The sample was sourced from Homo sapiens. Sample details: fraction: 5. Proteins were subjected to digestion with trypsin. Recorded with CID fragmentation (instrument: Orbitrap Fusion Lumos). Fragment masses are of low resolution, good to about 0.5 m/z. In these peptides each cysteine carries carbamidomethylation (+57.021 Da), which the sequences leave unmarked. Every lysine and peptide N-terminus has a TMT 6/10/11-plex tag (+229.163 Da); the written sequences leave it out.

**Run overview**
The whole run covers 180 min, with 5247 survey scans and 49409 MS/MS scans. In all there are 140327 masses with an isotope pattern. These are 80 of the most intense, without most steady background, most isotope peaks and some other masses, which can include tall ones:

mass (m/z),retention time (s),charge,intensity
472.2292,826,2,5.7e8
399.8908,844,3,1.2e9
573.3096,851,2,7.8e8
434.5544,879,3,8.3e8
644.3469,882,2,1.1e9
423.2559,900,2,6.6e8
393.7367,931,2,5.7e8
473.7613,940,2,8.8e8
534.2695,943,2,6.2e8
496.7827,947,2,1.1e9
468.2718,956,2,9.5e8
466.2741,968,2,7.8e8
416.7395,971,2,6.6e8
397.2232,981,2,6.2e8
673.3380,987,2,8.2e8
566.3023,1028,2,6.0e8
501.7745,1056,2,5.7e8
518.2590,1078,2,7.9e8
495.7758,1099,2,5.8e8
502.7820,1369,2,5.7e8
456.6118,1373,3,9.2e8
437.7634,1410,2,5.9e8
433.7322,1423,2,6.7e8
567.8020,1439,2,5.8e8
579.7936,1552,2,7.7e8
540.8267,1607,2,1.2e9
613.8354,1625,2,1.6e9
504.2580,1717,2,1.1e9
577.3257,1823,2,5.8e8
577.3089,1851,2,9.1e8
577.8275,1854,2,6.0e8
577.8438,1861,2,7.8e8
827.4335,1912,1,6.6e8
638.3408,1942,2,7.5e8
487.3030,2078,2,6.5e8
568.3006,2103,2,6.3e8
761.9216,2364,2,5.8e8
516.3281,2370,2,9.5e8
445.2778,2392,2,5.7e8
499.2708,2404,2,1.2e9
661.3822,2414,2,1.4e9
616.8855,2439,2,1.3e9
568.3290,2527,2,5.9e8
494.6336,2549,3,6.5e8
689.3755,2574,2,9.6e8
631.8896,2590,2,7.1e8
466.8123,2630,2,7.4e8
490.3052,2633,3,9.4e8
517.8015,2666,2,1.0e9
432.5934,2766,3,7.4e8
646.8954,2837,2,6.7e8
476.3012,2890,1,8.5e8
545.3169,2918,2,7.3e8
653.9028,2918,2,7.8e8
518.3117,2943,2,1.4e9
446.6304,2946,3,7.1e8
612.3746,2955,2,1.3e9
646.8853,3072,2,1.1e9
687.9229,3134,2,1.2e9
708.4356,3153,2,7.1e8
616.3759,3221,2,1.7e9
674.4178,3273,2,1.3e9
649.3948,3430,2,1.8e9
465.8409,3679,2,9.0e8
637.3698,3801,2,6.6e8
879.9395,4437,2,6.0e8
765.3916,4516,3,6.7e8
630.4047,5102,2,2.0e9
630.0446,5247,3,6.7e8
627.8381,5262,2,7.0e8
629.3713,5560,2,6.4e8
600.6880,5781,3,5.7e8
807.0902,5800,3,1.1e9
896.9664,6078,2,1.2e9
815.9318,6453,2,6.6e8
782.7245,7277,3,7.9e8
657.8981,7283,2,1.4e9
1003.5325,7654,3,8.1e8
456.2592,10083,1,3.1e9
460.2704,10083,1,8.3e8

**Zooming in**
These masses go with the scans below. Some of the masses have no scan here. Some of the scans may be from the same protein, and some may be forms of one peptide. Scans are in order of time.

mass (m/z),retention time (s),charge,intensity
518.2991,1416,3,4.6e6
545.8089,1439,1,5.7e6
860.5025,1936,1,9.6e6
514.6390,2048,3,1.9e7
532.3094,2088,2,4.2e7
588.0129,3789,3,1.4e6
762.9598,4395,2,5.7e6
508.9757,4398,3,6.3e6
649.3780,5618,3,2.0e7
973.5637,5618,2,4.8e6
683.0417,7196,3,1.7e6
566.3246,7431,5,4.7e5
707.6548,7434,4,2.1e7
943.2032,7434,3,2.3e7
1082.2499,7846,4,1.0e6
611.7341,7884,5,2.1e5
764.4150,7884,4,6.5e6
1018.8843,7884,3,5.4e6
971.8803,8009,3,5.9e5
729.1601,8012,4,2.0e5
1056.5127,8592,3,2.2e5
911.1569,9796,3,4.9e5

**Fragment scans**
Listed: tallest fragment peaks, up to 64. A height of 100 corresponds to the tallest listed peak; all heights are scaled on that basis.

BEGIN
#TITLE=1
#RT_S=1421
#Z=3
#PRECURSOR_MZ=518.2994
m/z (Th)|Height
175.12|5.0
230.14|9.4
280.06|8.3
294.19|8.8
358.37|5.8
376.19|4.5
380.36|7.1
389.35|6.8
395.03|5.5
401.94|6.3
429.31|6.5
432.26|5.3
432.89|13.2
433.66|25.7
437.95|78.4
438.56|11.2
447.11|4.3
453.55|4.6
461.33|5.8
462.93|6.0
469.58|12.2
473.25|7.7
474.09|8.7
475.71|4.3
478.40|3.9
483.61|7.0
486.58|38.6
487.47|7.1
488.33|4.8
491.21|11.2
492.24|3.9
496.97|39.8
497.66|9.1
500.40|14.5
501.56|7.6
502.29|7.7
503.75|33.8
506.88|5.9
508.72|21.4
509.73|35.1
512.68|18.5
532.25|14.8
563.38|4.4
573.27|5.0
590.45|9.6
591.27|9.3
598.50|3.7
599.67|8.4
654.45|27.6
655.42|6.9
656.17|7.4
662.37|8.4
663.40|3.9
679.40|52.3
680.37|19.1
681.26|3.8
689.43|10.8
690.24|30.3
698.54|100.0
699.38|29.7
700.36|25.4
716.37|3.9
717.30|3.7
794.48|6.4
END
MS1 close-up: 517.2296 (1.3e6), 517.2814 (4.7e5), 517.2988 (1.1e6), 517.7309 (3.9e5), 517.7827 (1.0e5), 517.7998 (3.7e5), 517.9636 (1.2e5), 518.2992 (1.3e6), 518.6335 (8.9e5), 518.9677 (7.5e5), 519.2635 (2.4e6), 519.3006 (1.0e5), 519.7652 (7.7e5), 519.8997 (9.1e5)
Putative IDs:
#1 KATDAAYQAR | 99%
Protein: Bromodomain-containing protein 8 (BRD8, Q9H0E9)
Labelled peaks: 437.95 -> b4++; 679.40 -> y6; 690.24 -> b9++; 654.45 -> b8++; 508.72 -> b6++; 680.37 -> y6 isotope; 512.68 -> p-H2O+++; 590.45 -> b7++; 294.19 -> b1++; 662.37 -> y6-NH3; 473.25 -> b5++; 794.48 -> y7; 175.12 -> y1; 663.40 -> y6-NH3 isotope

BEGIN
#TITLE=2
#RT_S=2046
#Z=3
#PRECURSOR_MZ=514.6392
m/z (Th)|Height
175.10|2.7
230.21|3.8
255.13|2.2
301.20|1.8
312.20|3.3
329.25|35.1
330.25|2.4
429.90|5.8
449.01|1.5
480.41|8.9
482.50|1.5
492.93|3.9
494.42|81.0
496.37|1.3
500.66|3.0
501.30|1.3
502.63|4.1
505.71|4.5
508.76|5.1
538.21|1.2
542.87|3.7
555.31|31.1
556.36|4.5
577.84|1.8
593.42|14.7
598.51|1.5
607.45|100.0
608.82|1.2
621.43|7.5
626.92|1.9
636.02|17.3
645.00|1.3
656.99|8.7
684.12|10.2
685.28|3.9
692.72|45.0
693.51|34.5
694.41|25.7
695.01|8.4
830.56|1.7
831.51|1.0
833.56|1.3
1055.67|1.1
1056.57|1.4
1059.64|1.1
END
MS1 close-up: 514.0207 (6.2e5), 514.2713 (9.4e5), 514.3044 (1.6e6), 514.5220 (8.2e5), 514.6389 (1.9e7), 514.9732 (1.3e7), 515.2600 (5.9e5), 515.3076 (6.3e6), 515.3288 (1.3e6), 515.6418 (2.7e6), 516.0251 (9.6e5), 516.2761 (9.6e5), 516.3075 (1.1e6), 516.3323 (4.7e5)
Putative IDs:
#1 ASLKEPEGPR | 99%
Protein: Probable cysteine--tRNA ligase, mitochondrial (CARS2, Q9HA77)
Labelled peaks: 607.45 -> b7++; 494.42 -> b5++; 329.25 -> y3; 555.31 -> y5; 636.02 -> b8++; 684.12 -> y6 or b9++; 621.43 -> y9++; 429.90 -> b4++; 508.76 -> p-H2O+++; 556.36 -> y5 isotope; 542.87 -> b6++; 312.20 -> y3-NH3; 175.10 -> y1; 255.13 -> y2-NH3

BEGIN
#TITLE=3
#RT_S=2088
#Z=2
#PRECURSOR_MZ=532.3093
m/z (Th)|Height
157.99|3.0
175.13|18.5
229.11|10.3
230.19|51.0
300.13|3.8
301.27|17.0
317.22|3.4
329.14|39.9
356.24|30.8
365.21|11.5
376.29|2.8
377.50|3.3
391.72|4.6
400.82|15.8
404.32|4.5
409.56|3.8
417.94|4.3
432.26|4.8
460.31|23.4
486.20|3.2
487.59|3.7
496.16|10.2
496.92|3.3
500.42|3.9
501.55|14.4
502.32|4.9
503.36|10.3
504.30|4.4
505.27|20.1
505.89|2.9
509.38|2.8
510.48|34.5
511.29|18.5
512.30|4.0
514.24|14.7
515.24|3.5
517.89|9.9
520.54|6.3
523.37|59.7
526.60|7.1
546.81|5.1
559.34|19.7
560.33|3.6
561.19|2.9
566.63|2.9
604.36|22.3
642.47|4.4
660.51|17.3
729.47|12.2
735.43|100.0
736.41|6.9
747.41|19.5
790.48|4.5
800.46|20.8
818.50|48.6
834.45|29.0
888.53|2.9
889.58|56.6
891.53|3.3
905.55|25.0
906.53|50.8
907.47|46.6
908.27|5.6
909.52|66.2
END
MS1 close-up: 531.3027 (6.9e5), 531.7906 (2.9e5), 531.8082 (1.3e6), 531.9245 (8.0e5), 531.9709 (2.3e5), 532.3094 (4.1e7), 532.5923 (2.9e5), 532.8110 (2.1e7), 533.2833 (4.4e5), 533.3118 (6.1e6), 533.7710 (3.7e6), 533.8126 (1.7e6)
Putative IDs:
#1 VMVTSAAR | 99%
Protein: Protein AHNAK2 (AHNAK2, Q8IVF2)
Labelled peaks: 735.43 -> y7; 523.37 -> p-H2O++; 889.58 -> b7; 818.50 -> b6; 329.14 -> b1; 460.31 -> b2; 604.36 -> y6; 800.46 -> b6-H2O; 505.27 -> y5; 559.34 -> b3; 747.41 -> b5; 175.13 -> y1; 660.51 -> b4; 301.27 -> a1; 729.47 -> b5-H2O; 229.11 -> y2-NH3; 736.41 -> y7 isotope; 432.26 -> a2; 404.32 -> y4; 790.48 -> a6; 642.47 -> b4-H2O; 300.13 -> y3-NH3; 560.33 -> b3 isotope; 317.22 -> y3

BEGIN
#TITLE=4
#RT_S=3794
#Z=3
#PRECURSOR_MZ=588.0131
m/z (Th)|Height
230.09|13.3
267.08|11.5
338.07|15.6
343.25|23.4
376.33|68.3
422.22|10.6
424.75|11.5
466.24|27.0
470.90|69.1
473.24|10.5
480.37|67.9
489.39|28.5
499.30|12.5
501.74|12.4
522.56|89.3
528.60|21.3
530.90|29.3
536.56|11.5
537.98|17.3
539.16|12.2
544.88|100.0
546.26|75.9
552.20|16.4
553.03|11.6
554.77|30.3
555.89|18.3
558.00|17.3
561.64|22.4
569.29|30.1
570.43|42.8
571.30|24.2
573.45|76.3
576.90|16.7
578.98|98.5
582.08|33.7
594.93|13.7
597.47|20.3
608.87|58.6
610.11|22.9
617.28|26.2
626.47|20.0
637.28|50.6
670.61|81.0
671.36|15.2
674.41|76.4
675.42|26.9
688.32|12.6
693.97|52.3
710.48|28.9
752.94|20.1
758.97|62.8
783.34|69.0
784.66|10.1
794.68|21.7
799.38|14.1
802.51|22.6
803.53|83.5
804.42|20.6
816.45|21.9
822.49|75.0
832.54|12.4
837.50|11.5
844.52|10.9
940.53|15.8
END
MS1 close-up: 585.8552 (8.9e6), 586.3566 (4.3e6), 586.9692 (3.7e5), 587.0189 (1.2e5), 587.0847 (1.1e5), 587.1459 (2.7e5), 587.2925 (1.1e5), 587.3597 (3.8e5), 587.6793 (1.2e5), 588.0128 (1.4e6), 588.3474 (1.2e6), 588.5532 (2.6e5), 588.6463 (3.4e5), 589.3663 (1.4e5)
Putative IDs:
#1 LPEGPVHEGAGLK | 99%
Protein: Protein AHNAK2 (AHNAK2, Q8IVF2)
Labelled peaks: 544.88 -> b8++; 803.53 -> y6; 674.41 -> y5; 573.45 -> b9++; 546.26 -> y3; 822.49 -> b6; 470.90 -> y7++; 376.33 -> y1; 480.37 -> b7++; 608.87 -> b10++; 693.97 -> b12++; 637.28 -> b11++; 582.08 -> p-H2O+++; 569.29 -> b3 or y9++; 710.48 -> y12++; 489.39 -> y2; 675.42 -> y5 isotope; 617.28 -> y4; 343.25 -> b1; 804.42 -> y6 isotope; 597.47 -> y10++; 626.47 -> b4; 940.53 -> y7; 422.22 -> b2-H2O

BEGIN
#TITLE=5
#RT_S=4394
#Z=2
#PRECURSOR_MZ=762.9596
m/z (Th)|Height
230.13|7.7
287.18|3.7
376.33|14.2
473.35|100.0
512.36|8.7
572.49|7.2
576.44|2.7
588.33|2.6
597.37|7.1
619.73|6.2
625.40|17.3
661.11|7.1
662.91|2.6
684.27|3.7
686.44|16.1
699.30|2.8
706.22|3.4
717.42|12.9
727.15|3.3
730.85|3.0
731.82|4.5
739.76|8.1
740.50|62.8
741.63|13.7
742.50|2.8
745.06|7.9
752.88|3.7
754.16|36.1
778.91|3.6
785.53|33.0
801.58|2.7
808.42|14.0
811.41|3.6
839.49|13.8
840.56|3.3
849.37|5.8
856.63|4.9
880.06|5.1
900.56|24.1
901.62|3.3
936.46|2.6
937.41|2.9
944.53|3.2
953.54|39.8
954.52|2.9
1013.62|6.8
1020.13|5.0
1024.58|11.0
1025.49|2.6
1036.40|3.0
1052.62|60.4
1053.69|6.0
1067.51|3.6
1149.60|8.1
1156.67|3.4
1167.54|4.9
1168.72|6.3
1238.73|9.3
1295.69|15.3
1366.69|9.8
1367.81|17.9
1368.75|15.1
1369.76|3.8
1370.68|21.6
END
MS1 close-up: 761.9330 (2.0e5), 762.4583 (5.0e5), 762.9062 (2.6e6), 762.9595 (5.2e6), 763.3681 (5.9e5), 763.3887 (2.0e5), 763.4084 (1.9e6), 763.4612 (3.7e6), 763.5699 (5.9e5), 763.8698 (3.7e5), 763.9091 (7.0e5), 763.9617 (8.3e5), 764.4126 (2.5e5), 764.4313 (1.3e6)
Putative IDs:
#1 GPQIDVNVPK | 99%
Protein: Protein AHNAK2 (AHNAK2, Q8IVF2)
Labelled peaks: 473.35 -> y2; 740.50 -> b5; 1052.62 -> b8; 953.54 -> b7; 754.16 -> p-H2O++; 785.53 -> y5; 900.56 -> y6; 625.40 -> b4; 686.44 -> y4; 376.33 -> y1; 839.49 -> b6; 741.63 -> b5 isotope; 1024.58 -> a8; 1238.73 -> y9; 512.36 -> b3; 1149.60 -> b9; 572.49 -> y3; 597.37 -> a4; 1013.62 -> y7; 1053.69 -> b8 isotope; 287.18 -> b1; 840.56 -> b6 isotope; 901.62 -> y6 isotope; 954.52 -> b7 isotope; 936.46 -> b7-NH3

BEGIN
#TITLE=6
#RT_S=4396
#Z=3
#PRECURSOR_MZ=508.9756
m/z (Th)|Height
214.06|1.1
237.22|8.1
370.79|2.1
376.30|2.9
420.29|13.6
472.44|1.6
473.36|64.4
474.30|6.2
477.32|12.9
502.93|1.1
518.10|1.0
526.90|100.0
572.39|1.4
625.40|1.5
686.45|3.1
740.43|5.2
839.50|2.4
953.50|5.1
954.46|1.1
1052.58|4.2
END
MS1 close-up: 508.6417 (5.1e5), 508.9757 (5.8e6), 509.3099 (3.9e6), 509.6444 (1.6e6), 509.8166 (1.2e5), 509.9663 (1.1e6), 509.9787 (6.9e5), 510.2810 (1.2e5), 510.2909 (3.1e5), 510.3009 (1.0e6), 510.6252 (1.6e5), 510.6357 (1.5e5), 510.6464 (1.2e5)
Same neutral mass as scan 5, at another charge and at about the same time. Shared peaks include scan 5's b5, b6, b7, b8, y1, y2, y3 and y4.
Putative IDs:
#1 GPQIDVNVPK | 99%
Protein: Protein AHNAK2 (AHNAK2, Q8IVF2)
Labelled peaks: 526.90 -> b8++; 473.36 -> y2; 420.29 -> b6++; 477.32 -> b7++; 237.22 -> y2++; 474.30 -> y2 isotope; 740.43 -> b5; 953.50 -> b7; 1052.58 -> b8; 686.45 -> y4; 376.30 -> y1; 839.50 -> b6; 370.79 -> b5++; 625.40 -> b4; 572.39 -> y3; 954.46 -> b7 isotope

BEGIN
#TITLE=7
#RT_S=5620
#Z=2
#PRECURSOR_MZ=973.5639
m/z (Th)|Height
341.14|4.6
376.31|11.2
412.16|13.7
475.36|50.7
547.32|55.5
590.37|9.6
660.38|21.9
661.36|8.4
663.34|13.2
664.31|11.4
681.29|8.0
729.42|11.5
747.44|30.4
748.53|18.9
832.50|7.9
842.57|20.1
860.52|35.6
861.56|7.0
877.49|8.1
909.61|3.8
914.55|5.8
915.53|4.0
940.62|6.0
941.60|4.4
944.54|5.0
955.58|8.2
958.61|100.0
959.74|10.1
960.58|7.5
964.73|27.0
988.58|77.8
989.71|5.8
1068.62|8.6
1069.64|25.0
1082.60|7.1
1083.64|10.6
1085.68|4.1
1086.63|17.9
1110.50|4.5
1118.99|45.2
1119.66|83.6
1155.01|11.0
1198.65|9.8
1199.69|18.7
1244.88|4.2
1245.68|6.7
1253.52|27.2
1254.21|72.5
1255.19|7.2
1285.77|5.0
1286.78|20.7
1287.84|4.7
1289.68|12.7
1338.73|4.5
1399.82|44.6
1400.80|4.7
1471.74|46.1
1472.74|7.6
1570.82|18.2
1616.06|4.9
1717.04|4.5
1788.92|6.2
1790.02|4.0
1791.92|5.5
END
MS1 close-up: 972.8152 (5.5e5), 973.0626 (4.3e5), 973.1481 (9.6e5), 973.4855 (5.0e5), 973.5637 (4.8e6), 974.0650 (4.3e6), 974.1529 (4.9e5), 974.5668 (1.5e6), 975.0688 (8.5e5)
Putative IDs:
#1 TTDLSIQPLSADVK | 99%
Protein: Protein AHNAK2 (AHNAK2, Q8IVF2)
Labelled peaks: 958.61 -> y7; 988.58 -> b7; 547.32 -> b3; 475.36 -> y2; 1471.74 -> b12; 1399.82 -> y11; 860.52 -> b6; 747.44 -> b5; 964.73 -> p-H2O++; 1069.64 -> y8-NH3; 660.38 -> b4; 1286.78 -> y10; 842.57 -> b6-H2O; 1199.69 -> y9; 1570.82 -> b13; 1086.63 -> y8; 729.42 -> b5-H2O; 376.31 -> y1; 959.74 -> y7 isotope; 1198.65 -> b9; 590.37 -> y3; 1068.62 -> b8-NH3 or y8-H2O; 832.50 -> a6; 1472.74 -> b12 isotope; 861.56 -> y6; 940.62 -> y7-H2O; 989.71 -> b7 isotope; 1285.77 -> b10; 1616.06 -> y13; 1287.84 -> y10 isotope; 1400.80 -> y11 isotope; 1338.73 -> b11-H2O; 1085.68 -> b8

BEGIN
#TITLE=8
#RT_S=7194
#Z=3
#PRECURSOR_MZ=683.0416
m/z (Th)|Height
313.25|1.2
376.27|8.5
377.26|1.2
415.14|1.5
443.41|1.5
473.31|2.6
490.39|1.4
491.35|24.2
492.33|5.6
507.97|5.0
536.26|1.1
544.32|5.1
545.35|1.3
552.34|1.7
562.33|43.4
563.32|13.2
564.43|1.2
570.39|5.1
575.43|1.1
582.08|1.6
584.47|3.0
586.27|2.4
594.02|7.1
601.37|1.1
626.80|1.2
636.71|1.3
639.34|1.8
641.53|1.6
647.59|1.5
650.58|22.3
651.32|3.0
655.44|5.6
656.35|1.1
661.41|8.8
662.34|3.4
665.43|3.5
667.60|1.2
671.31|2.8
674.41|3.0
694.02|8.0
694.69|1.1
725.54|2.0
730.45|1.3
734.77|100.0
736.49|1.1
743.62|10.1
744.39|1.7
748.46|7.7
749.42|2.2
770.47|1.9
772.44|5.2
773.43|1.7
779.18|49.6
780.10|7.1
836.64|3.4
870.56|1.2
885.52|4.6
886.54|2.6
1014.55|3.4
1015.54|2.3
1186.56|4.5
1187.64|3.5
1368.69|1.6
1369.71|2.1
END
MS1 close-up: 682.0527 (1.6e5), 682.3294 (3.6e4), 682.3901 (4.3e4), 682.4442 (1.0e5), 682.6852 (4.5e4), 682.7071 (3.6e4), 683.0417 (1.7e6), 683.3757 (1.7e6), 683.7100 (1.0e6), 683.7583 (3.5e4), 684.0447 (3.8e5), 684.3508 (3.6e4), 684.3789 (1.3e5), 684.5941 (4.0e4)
Putative IDs:
#1 LDGAWLEGDLSVADK | 99%
Protein: Protein AHNAK2 (AHNAK2, Q8IVF2)
Labelled peaks: 734.77 -> b12-H2O++; 779.18 -> b13++; 562.33 -> y3; 491.35 -> y2; 650.58 -> b10++; 563.32 -> y3 isotope; 743.62 -> b12++; 661.41 -> y4; 376.27 -> y1; 694.02 -> b11++; 748.46 -> y5; 594.02 -> b9++; 492.33 -> y2 isotope; 772.44 -> b5; 544.32 -> y3-H2O; 507.97 -> b7++; 885.52 -> b6; 1186.56 -> b9; 1187.64 -> b9 isotope; 1014.55 -> b7; 836.64 -> b14++; 662.34 -> y4 isotope; 473.31 -> y2-H2O; 886.54 -> b6 isotope; 586.27 -> b4; 749.42 -> y5 isotope; 773.43 -> b5 isotope; 545.35 -> y3-H2O isotope; 377.26 -> y1 isotope

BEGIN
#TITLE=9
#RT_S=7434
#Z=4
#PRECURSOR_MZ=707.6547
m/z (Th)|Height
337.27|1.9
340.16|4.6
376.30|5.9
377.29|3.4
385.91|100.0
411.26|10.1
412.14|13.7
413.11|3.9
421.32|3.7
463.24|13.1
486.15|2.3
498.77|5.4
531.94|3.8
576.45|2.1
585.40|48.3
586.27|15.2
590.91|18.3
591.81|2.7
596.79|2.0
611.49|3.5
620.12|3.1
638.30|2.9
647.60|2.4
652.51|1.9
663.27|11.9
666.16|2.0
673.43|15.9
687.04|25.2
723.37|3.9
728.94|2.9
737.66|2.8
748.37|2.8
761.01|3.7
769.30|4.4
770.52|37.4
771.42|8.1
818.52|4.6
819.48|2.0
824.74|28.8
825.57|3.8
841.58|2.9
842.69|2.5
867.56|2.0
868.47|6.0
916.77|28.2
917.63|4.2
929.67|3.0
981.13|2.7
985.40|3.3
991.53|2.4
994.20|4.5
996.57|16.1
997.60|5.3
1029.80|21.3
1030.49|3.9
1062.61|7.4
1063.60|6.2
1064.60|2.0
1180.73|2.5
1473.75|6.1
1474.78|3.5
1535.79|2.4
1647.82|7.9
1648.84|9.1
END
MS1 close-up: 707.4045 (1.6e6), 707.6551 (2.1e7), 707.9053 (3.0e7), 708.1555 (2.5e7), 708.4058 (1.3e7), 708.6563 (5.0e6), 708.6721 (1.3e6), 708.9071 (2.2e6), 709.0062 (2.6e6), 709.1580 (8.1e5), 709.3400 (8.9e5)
Putative IDs:
#1 AGAGVPGEQPVDLNLPLEAPPISK | 99%
Protein: Protein AHNAK2 (AHNAK2, Q8IVF2)
Labelled peaks: 385.91 -> y5++; 585.40 -> b5; 770.52 -> y5; 824.74 -> b15++; 916.77 -> y15++; 1029.80 -> b19++; 590.91 -> y9++; 996.57 -> b9; 673.43 -> y4; 586.27 -> b5 isotope; 463.24 -> y2; 411.26 -> b3-H2O; 1648.84 -> b15 isotope; 771.42 -> y5 isotope; 1647.82 -> b15; 868.47 -> b8; 376.30 -> y1; 997.60 -> b9 isotope; 818.52 -> y13++; 340.16 -> b2-H2O; 994.20 -> b18++; 421.32 -> y6++; 761.01 -> y12++; 929.67 -> b17++; 841.58 -> y6; 1180.73 -> y9; 647.60 -> y10++; 576.45 -> y3

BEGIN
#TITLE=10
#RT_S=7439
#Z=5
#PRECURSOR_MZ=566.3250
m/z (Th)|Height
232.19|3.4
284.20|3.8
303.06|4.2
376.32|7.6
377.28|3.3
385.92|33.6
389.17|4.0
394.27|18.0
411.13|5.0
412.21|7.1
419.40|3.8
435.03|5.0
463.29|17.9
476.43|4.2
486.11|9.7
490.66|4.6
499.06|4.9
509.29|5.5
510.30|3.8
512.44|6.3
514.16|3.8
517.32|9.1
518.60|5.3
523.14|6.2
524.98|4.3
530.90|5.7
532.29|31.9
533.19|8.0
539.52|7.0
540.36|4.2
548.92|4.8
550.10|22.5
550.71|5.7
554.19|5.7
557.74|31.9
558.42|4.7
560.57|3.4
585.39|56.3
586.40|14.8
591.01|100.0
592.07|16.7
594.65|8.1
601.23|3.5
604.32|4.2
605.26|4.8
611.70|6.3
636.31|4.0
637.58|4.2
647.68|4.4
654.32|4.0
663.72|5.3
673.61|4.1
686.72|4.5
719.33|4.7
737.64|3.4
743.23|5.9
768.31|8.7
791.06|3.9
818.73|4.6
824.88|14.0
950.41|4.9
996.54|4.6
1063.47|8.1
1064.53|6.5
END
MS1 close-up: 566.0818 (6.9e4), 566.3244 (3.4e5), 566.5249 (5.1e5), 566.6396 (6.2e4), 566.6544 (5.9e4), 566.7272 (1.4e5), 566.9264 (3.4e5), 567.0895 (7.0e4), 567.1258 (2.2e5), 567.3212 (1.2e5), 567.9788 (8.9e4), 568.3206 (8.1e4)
Same neutral mass as scan 9, at another charge and at about the same time. Shared peaks include scan 9's b5, b9, b15++, y1, y2, y5++, y9++ and y13++.
Putative IDs:
#1 AGAGVPGEQPVDLNLPLEAPPISK | 90%
Protein: Protein AHNAK2 (AHNAK2, Q8IVF2)
Labelled peaks: 591.01 -> y9++; 585.39 -> b5; 385.92 -> y5++; 463.29 -> y2; 586.40 -> b5 isotope; 824.88 -> b15++; 486.11 -> b4 or y7++; 768.31 -> b14++; 376.32 -> y1; 558.42 -> y3-H2O; 996.54 -> b9; 818.73 -> y13++

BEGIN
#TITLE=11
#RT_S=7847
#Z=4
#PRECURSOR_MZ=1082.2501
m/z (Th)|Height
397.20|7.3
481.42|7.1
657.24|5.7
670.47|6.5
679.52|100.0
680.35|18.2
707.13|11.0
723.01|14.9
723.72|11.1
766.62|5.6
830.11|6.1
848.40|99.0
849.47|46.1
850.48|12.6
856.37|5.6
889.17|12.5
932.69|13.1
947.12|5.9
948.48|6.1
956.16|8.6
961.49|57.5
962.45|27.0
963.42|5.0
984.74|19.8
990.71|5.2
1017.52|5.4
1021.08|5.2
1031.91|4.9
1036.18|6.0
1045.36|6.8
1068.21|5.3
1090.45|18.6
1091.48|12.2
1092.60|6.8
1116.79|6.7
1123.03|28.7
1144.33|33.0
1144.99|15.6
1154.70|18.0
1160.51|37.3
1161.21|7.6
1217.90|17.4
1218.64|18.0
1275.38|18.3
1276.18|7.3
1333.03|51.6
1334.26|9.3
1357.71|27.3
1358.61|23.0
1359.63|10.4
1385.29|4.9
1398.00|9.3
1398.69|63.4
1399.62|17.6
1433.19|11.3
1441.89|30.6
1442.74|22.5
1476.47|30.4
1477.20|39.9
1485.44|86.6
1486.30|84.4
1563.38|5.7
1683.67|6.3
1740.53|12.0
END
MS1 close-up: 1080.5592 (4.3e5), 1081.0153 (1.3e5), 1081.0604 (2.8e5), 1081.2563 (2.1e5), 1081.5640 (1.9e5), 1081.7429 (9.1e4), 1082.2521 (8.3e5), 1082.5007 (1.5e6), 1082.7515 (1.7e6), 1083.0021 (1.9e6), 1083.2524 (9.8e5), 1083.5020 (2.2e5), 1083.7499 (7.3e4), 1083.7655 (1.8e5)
Putative IDs:
#1 DPSVDITQDLVDESEEERFDDMSSPGLELPSCELSR | 90%
Protein: Serine/threonine-protein phosphatase 4 regulatory subunit 3A (PPP4R3A, Q6IN85)
Labelled peaks: 679.52 -> y12++; 848.40 -> y7; 1485.44 -> b24++; 961.49 -> y8; 1333.03 -> b21++; 849.47 -> y7 isotope; 1144.33 -> b18++; 1441.89 -> b23++; 1357.71 -> y12; 962.45 -> y8 isotope; 1358.61 -> y12 isotope; 1090.45 -> y9; 1275.38 -> b20++; 1218.64 -> y21-H2O++; 1217.90 -> b19++; 723.01 -> y13++; 1091.48 -> y9 isotope; 707.13 -> b11++; 1398.00 -> b22++; 481.42 -> y8++; 1683.67 -> b28++; 947.12 -> y17++; 856.37 -> b6; 766.62 -> y14++

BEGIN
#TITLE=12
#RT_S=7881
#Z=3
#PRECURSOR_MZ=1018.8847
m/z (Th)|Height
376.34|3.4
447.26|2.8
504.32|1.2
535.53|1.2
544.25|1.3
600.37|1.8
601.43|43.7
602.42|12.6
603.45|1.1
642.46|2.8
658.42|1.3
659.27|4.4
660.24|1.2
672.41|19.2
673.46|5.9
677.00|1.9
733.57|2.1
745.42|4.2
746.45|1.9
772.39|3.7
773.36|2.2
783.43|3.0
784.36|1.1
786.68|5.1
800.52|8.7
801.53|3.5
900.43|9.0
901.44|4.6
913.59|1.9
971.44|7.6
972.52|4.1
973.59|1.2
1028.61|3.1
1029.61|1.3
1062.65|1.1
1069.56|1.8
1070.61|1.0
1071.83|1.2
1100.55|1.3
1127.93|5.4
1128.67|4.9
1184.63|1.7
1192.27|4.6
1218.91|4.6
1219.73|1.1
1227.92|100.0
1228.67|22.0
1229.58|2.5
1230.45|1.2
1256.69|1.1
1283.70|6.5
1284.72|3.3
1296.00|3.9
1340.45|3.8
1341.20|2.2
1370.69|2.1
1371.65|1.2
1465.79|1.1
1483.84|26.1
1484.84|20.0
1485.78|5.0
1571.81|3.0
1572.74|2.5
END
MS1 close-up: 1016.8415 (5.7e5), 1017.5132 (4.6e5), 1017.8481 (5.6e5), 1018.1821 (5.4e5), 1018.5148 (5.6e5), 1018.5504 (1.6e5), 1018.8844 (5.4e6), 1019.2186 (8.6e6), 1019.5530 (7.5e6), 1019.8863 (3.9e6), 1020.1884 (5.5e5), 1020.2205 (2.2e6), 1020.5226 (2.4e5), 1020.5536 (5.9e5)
Putative IDs:
#1 VEVTSPNLDVSLPSMEVDIQAPGAK | 99%
Protein: Protein AHNAK2 (AHNAK2, Q8IVF2)
Labelled peaks: 1227.92 -> b21++; 601.43 -> y4; 1483.84 -> b12; 1484.84 -> b12 isotope; 672.41 -> y5; 602.42 -> y4 isotope; 900.43 -> b15++; 800.52 -> y6; 1283.70 -> b10; 673.46 -> y5 isotope; 786.68 -> y13++; 1192.27 -> b20++; 745.42 -> b5; 1340.45 -> b24++; 801.53 -> y6 isotope; 376.34 -> y1; 1284.72 -> b10 isotope; 1028.61 -> y8; 1571.81 -> y13; 783.43 -> y6-NH3; 447.26 -> y2; 1572.74 -> y13 isotope; 733.57 -> b12-H2O++; 746.45 -> b5 isotope; 913.59 -> y7; 1184.63 -> b9; 658.42 -> b4; 1029.61 -> y8 isotope; 784.36 -> y6-NH3 isotope

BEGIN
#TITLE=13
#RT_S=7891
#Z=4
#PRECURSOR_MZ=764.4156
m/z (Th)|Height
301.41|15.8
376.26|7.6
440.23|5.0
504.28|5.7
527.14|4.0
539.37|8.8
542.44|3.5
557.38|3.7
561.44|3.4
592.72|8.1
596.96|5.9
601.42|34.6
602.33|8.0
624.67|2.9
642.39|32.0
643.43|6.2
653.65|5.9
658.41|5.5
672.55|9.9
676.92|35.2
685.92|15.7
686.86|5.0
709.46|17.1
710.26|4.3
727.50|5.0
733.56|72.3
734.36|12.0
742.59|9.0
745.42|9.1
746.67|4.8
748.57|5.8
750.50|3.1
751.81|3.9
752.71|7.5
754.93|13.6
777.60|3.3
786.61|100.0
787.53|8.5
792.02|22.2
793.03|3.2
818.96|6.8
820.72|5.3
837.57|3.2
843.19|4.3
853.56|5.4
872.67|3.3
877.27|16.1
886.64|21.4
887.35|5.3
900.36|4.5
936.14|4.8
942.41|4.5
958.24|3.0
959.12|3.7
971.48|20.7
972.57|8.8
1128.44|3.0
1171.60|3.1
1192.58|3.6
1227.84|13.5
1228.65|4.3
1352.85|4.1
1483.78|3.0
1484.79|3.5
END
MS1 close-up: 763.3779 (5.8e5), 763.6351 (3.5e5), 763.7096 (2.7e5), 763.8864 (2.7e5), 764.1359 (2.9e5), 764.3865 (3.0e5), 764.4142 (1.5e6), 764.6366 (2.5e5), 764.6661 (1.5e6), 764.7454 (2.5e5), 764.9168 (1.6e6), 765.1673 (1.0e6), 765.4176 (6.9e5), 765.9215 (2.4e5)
The same neutral mass as scan 12, at another charge and at about the same time. Recurring here: scan 12's b4, b5, b12, b21++, y1, y4, y5 and y13++.
Putative IDs:
#1 VEVTSPNLDVSLPSMEVDIQAPGAK | 90%
Protein: Protein AHNAK2 (AHNAK2, Q8IVF2)
Labelled peaks: 786.61 -> y13++; 733.56 -> b12-H2O++; 601.42 -> y4; 642.39 -> b10++; 886.64 -> y15++; 301.41 -> y4++ or a1; 1227.84 -> b21++; 672.55 -> y5; 745.42 -> b5; 742.59 -> b12++; 539.37 -> b3-H2O; 602.33 -> y4 isotope; 376.26 -> y1; 504.28 -> y3; 658.41 -> b4; 727.50 -> b5-H2O; 440.23 -> b2-H2O; 936.14 -> y16++; 843.19 -> y14++; 557.38 -> b3; 1484.79 -> b12 isotope; 1483.78 -> b12

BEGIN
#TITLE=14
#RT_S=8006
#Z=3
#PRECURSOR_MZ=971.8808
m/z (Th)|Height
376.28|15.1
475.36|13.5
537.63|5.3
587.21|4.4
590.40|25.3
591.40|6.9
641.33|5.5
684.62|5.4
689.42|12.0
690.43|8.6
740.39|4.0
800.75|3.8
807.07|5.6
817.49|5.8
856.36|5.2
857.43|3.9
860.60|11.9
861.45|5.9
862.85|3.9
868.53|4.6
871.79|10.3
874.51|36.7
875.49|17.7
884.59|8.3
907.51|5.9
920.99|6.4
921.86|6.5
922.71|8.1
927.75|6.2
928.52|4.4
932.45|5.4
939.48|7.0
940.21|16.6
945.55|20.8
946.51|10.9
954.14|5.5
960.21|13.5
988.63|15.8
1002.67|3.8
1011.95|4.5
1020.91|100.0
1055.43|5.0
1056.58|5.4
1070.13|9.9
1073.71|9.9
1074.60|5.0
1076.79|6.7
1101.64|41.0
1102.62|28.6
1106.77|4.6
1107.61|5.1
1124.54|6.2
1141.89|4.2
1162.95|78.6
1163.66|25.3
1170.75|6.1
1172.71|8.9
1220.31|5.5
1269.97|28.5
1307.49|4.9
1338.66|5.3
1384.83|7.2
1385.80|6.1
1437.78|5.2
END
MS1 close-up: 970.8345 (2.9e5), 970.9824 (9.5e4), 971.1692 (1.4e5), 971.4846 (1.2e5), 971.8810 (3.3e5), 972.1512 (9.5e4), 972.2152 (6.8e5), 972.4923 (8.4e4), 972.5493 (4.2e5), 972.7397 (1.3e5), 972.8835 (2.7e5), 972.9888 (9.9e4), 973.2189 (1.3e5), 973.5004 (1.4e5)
Putative IDs:
#1 TTDLSIQLPSVDLEVQAGQVDVK | 99%
Protein: Protein AHNAK2 (AHNAK2, Q8IVF2)
Labelled peaks: 1020.91 -> b17++; 1162.95 -> b20++; 1101.64 -> b8; 874.51 -> y6; 1102.62 -> b8 isotope; 1269.97 -> b22++; 590.40 -> y3; 945.55 -> y7; 875.49 -> y6 isotope; 988.63 -> b7; 376.28 -> y1; 475.36 -> y2; 689.42 -> y4; 860.60 -> b6; 946.51 -> y7 isotope; 871.79 -> b14++; 1073.71 -> y8; 1172.71 -> y9; 1384.83 -> b11; 591.40 -> y3 isotope; 920.99 -> b15++; 1170.75 -> a9; 1385.80 -> b11 isotope; 861.45 -> b6 isotope; 817.49 -> y5; 807.07 -> b13++; 1220.31 -> b21++; 1056.58 -> y8-NH3; 1074.60 -> y8 isotope

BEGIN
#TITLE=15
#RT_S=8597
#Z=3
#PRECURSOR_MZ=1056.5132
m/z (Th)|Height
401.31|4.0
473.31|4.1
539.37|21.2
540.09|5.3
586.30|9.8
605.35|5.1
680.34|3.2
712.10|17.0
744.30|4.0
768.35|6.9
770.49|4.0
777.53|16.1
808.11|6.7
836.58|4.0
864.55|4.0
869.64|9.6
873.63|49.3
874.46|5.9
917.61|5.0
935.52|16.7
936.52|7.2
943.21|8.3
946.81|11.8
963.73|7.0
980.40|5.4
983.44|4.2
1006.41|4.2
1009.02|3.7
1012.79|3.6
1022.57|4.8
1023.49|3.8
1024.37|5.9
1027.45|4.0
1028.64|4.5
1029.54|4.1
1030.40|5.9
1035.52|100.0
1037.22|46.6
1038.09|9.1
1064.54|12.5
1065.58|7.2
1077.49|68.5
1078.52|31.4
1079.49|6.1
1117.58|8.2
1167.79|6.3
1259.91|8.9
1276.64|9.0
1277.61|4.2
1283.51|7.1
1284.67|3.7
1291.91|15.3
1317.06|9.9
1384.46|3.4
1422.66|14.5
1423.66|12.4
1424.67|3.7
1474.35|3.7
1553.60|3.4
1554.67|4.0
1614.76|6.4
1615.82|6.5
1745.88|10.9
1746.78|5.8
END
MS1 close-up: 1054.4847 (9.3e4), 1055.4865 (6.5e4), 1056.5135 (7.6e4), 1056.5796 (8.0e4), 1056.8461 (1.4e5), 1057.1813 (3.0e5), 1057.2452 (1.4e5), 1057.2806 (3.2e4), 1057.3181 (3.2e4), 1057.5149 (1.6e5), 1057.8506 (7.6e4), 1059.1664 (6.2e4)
Putative IDs:
#1 YLGDASVEPDPLQMPTFPPDYGFPER | 90%
Protein: NADH dehydrogenase [ubiquinone] 1 beta subcomplex subunit 7 (NDUFB7, P17568)
Labelled peaks: 1077.49 -> y9; 873.63 -> b14++; 1037.22 -> b17-H2O++; 1078.52 -> y9 isotope; 539.37 -> y9++; 712.10 -> y12++; 935.52 -> b7; 777.53 -> y13++; 1422.66 -> y12; 1064.54 -> b8; 1423.66 -> y12 isotope; 946.81 -> y16++; 1745.88 -> b14; 1276.64 -> b10; 1065.58 -> b8 isotope; 936.52 -> b7 isotope; 768.35 -> y6; 808.11 -> b13++; 1615.82 -> b13 isotope; 1614.76 -> b13; 1746.78 -> b14 isotope; 980.40 -> y8; 605.35 -> y5; 1277.61 -> b10 isotope; 1554.67 -> y13 isotope; 864.55 -> b14-H2O++; 836.58 -> b6; 401.31 -> y3; 1553.60 -> y13

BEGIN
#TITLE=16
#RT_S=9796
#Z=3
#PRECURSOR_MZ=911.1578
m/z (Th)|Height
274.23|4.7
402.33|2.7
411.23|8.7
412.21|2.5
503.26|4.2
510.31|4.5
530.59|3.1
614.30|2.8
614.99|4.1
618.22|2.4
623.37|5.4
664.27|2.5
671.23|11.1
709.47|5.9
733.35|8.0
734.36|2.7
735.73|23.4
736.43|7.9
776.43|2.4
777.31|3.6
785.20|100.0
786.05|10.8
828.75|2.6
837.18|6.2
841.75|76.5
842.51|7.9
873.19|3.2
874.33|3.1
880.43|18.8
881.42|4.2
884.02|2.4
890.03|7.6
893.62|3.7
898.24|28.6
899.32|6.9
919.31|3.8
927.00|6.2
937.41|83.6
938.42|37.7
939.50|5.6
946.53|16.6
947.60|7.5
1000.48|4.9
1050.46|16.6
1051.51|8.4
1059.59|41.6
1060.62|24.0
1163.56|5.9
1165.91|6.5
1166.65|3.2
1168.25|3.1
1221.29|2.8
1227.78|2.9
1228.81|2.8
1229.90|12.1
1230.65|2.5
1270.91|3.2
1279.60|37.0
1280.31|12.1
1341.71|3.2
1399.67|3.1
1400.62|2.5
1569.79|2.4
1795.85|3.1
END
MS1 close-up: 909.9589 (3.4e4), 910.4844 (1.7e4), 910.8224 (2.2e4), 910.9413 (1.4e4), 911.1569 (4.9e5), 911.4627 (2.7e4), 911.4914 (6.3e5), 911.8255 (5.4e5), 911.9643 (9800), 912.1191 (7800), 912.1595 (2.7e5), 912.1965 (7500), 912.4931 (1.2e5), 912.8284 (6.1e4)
Putative IDs:
#1 TLSNMGILPALEVILGM[+15.9949]DDTQVR | 99%
Protein: Serine/threonine-protein phosphatase 4 regulatory subunit 3A (PPP4R3A, Q6IN85)
Labelled peaks: 785.20 -> b13++; 937.41 -> y8; 841.75 -> b14++; 1059.59 -> b8; 938.42 -> y8 isotope; 1279.60 -> b22++; 898.24 -> b15++; 1060.62 -> b8 isotope; 735.73 -> b12++; 880.43 -> y7; 946.53 -> b7; 1050.46 -> y9; 1229.90 -> b21++; 671.23 -> b11++; 1051.51 -> y9 isotope; 733.35 -> y6; 947.60 -> b7 isotope; 837.18 -> y15++; 1163.56 -> y10; 274.23 -> y2; 881.42 -> y7 isotope; 503.26 -> y4; 919.31 -> y8-H2O; 893.62 -> y16++; 1227.78 -> b10; 1228.81 -> b10 isotope; 734.36 -> y6 isotope; 402.33 -> y3; 618.22 -> y5; 776.43 -> b5

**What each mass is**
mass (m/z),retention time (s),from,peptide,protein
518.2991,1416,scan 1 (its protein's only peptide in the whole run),KATDAAYQAR,BRD8 (rests on one peptide)
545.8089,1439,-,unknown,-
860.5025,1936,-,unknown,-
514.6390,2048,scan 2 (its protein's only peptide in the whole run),ASLKEPEGPR,CARS2 (rests on one peptide)
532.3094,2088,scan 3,VMVTSAAR,AHNAK2
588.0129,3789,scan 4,LPEGPVHEGAGLK,AHNAK2
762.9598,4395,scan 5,GPQIDVNVPK,AHNAK2
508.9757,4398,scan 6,GPQIDVNVPK,AHNAK2
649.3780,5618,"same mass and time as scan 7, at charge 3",TTDLSIQPLSADVK,AHNAK2
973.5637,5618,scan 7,TTDLSIQPLSADVK,AHNAK2
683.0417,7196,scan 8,LDGAWLEGDLSVADK,AHNAK2
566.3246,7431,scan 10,AGAGVPGEQPVDLNLPLEAPPISK,AHNAK2
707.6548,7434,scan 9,AGAGVPGEQPVDLNLPLEAPPISK,AHNAK2
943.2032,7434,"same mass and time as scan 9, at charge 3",AGAGVPGEQPVDLNLPLEAPPISK,AHNAK2
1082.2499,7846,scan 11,DPSVDITQDLVDESEEERFDDMSSPGLELPSCELSR,PPP4R3A
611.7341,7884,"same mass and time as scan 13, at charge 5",VEVTSPNLDVSLPSMEVDIQAPGAK,AHNAK2
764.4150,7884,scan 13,VEVTSPNLDVSLPSMEVDIQAPGAK,AHNAK2
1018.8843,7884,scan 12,VEVTSPNLDVSLPSMEVDIQAPGAK,AHNAK2
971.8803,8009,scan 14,TTDLSIQLPSVDLEVQAGQVDVK,AHNAK2
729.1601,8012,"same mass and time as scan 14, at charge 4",TTDLSIQLPSVDLEVQAGQVDVK,AHNAK2
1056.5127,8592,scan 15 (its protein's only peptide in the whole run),YLGDASVEPDPLQMPTFPPDYGFPER,NDUFB7 (rests on one peptide)
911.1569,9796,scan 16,TLSNMGILPALEVILGM[+15.9949]DDTQVR,PPP4R3A

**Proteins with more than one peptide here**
- Scans 3, 4, 5, 6, 7, 8, 9, 10, 12, 13 and 14: 8 peptides of Protein AHNAK2 (AHNAK2, Q8IVF2). These scans cover residues 2198-2211, 2460-2474, 3353-3375, 4366-4378, 4398-4407, 4415-4439, 5439-5462 and 5762-5769 of its 5795 residues.
- Scans 11 and 16: 2 peptides of Serine/threonine-protein phosphatase 4 regulatory subunit 3A (PPP4R3A, Q6IN85). These scans cover residues 104-139 and 356-378 of its 833 residues.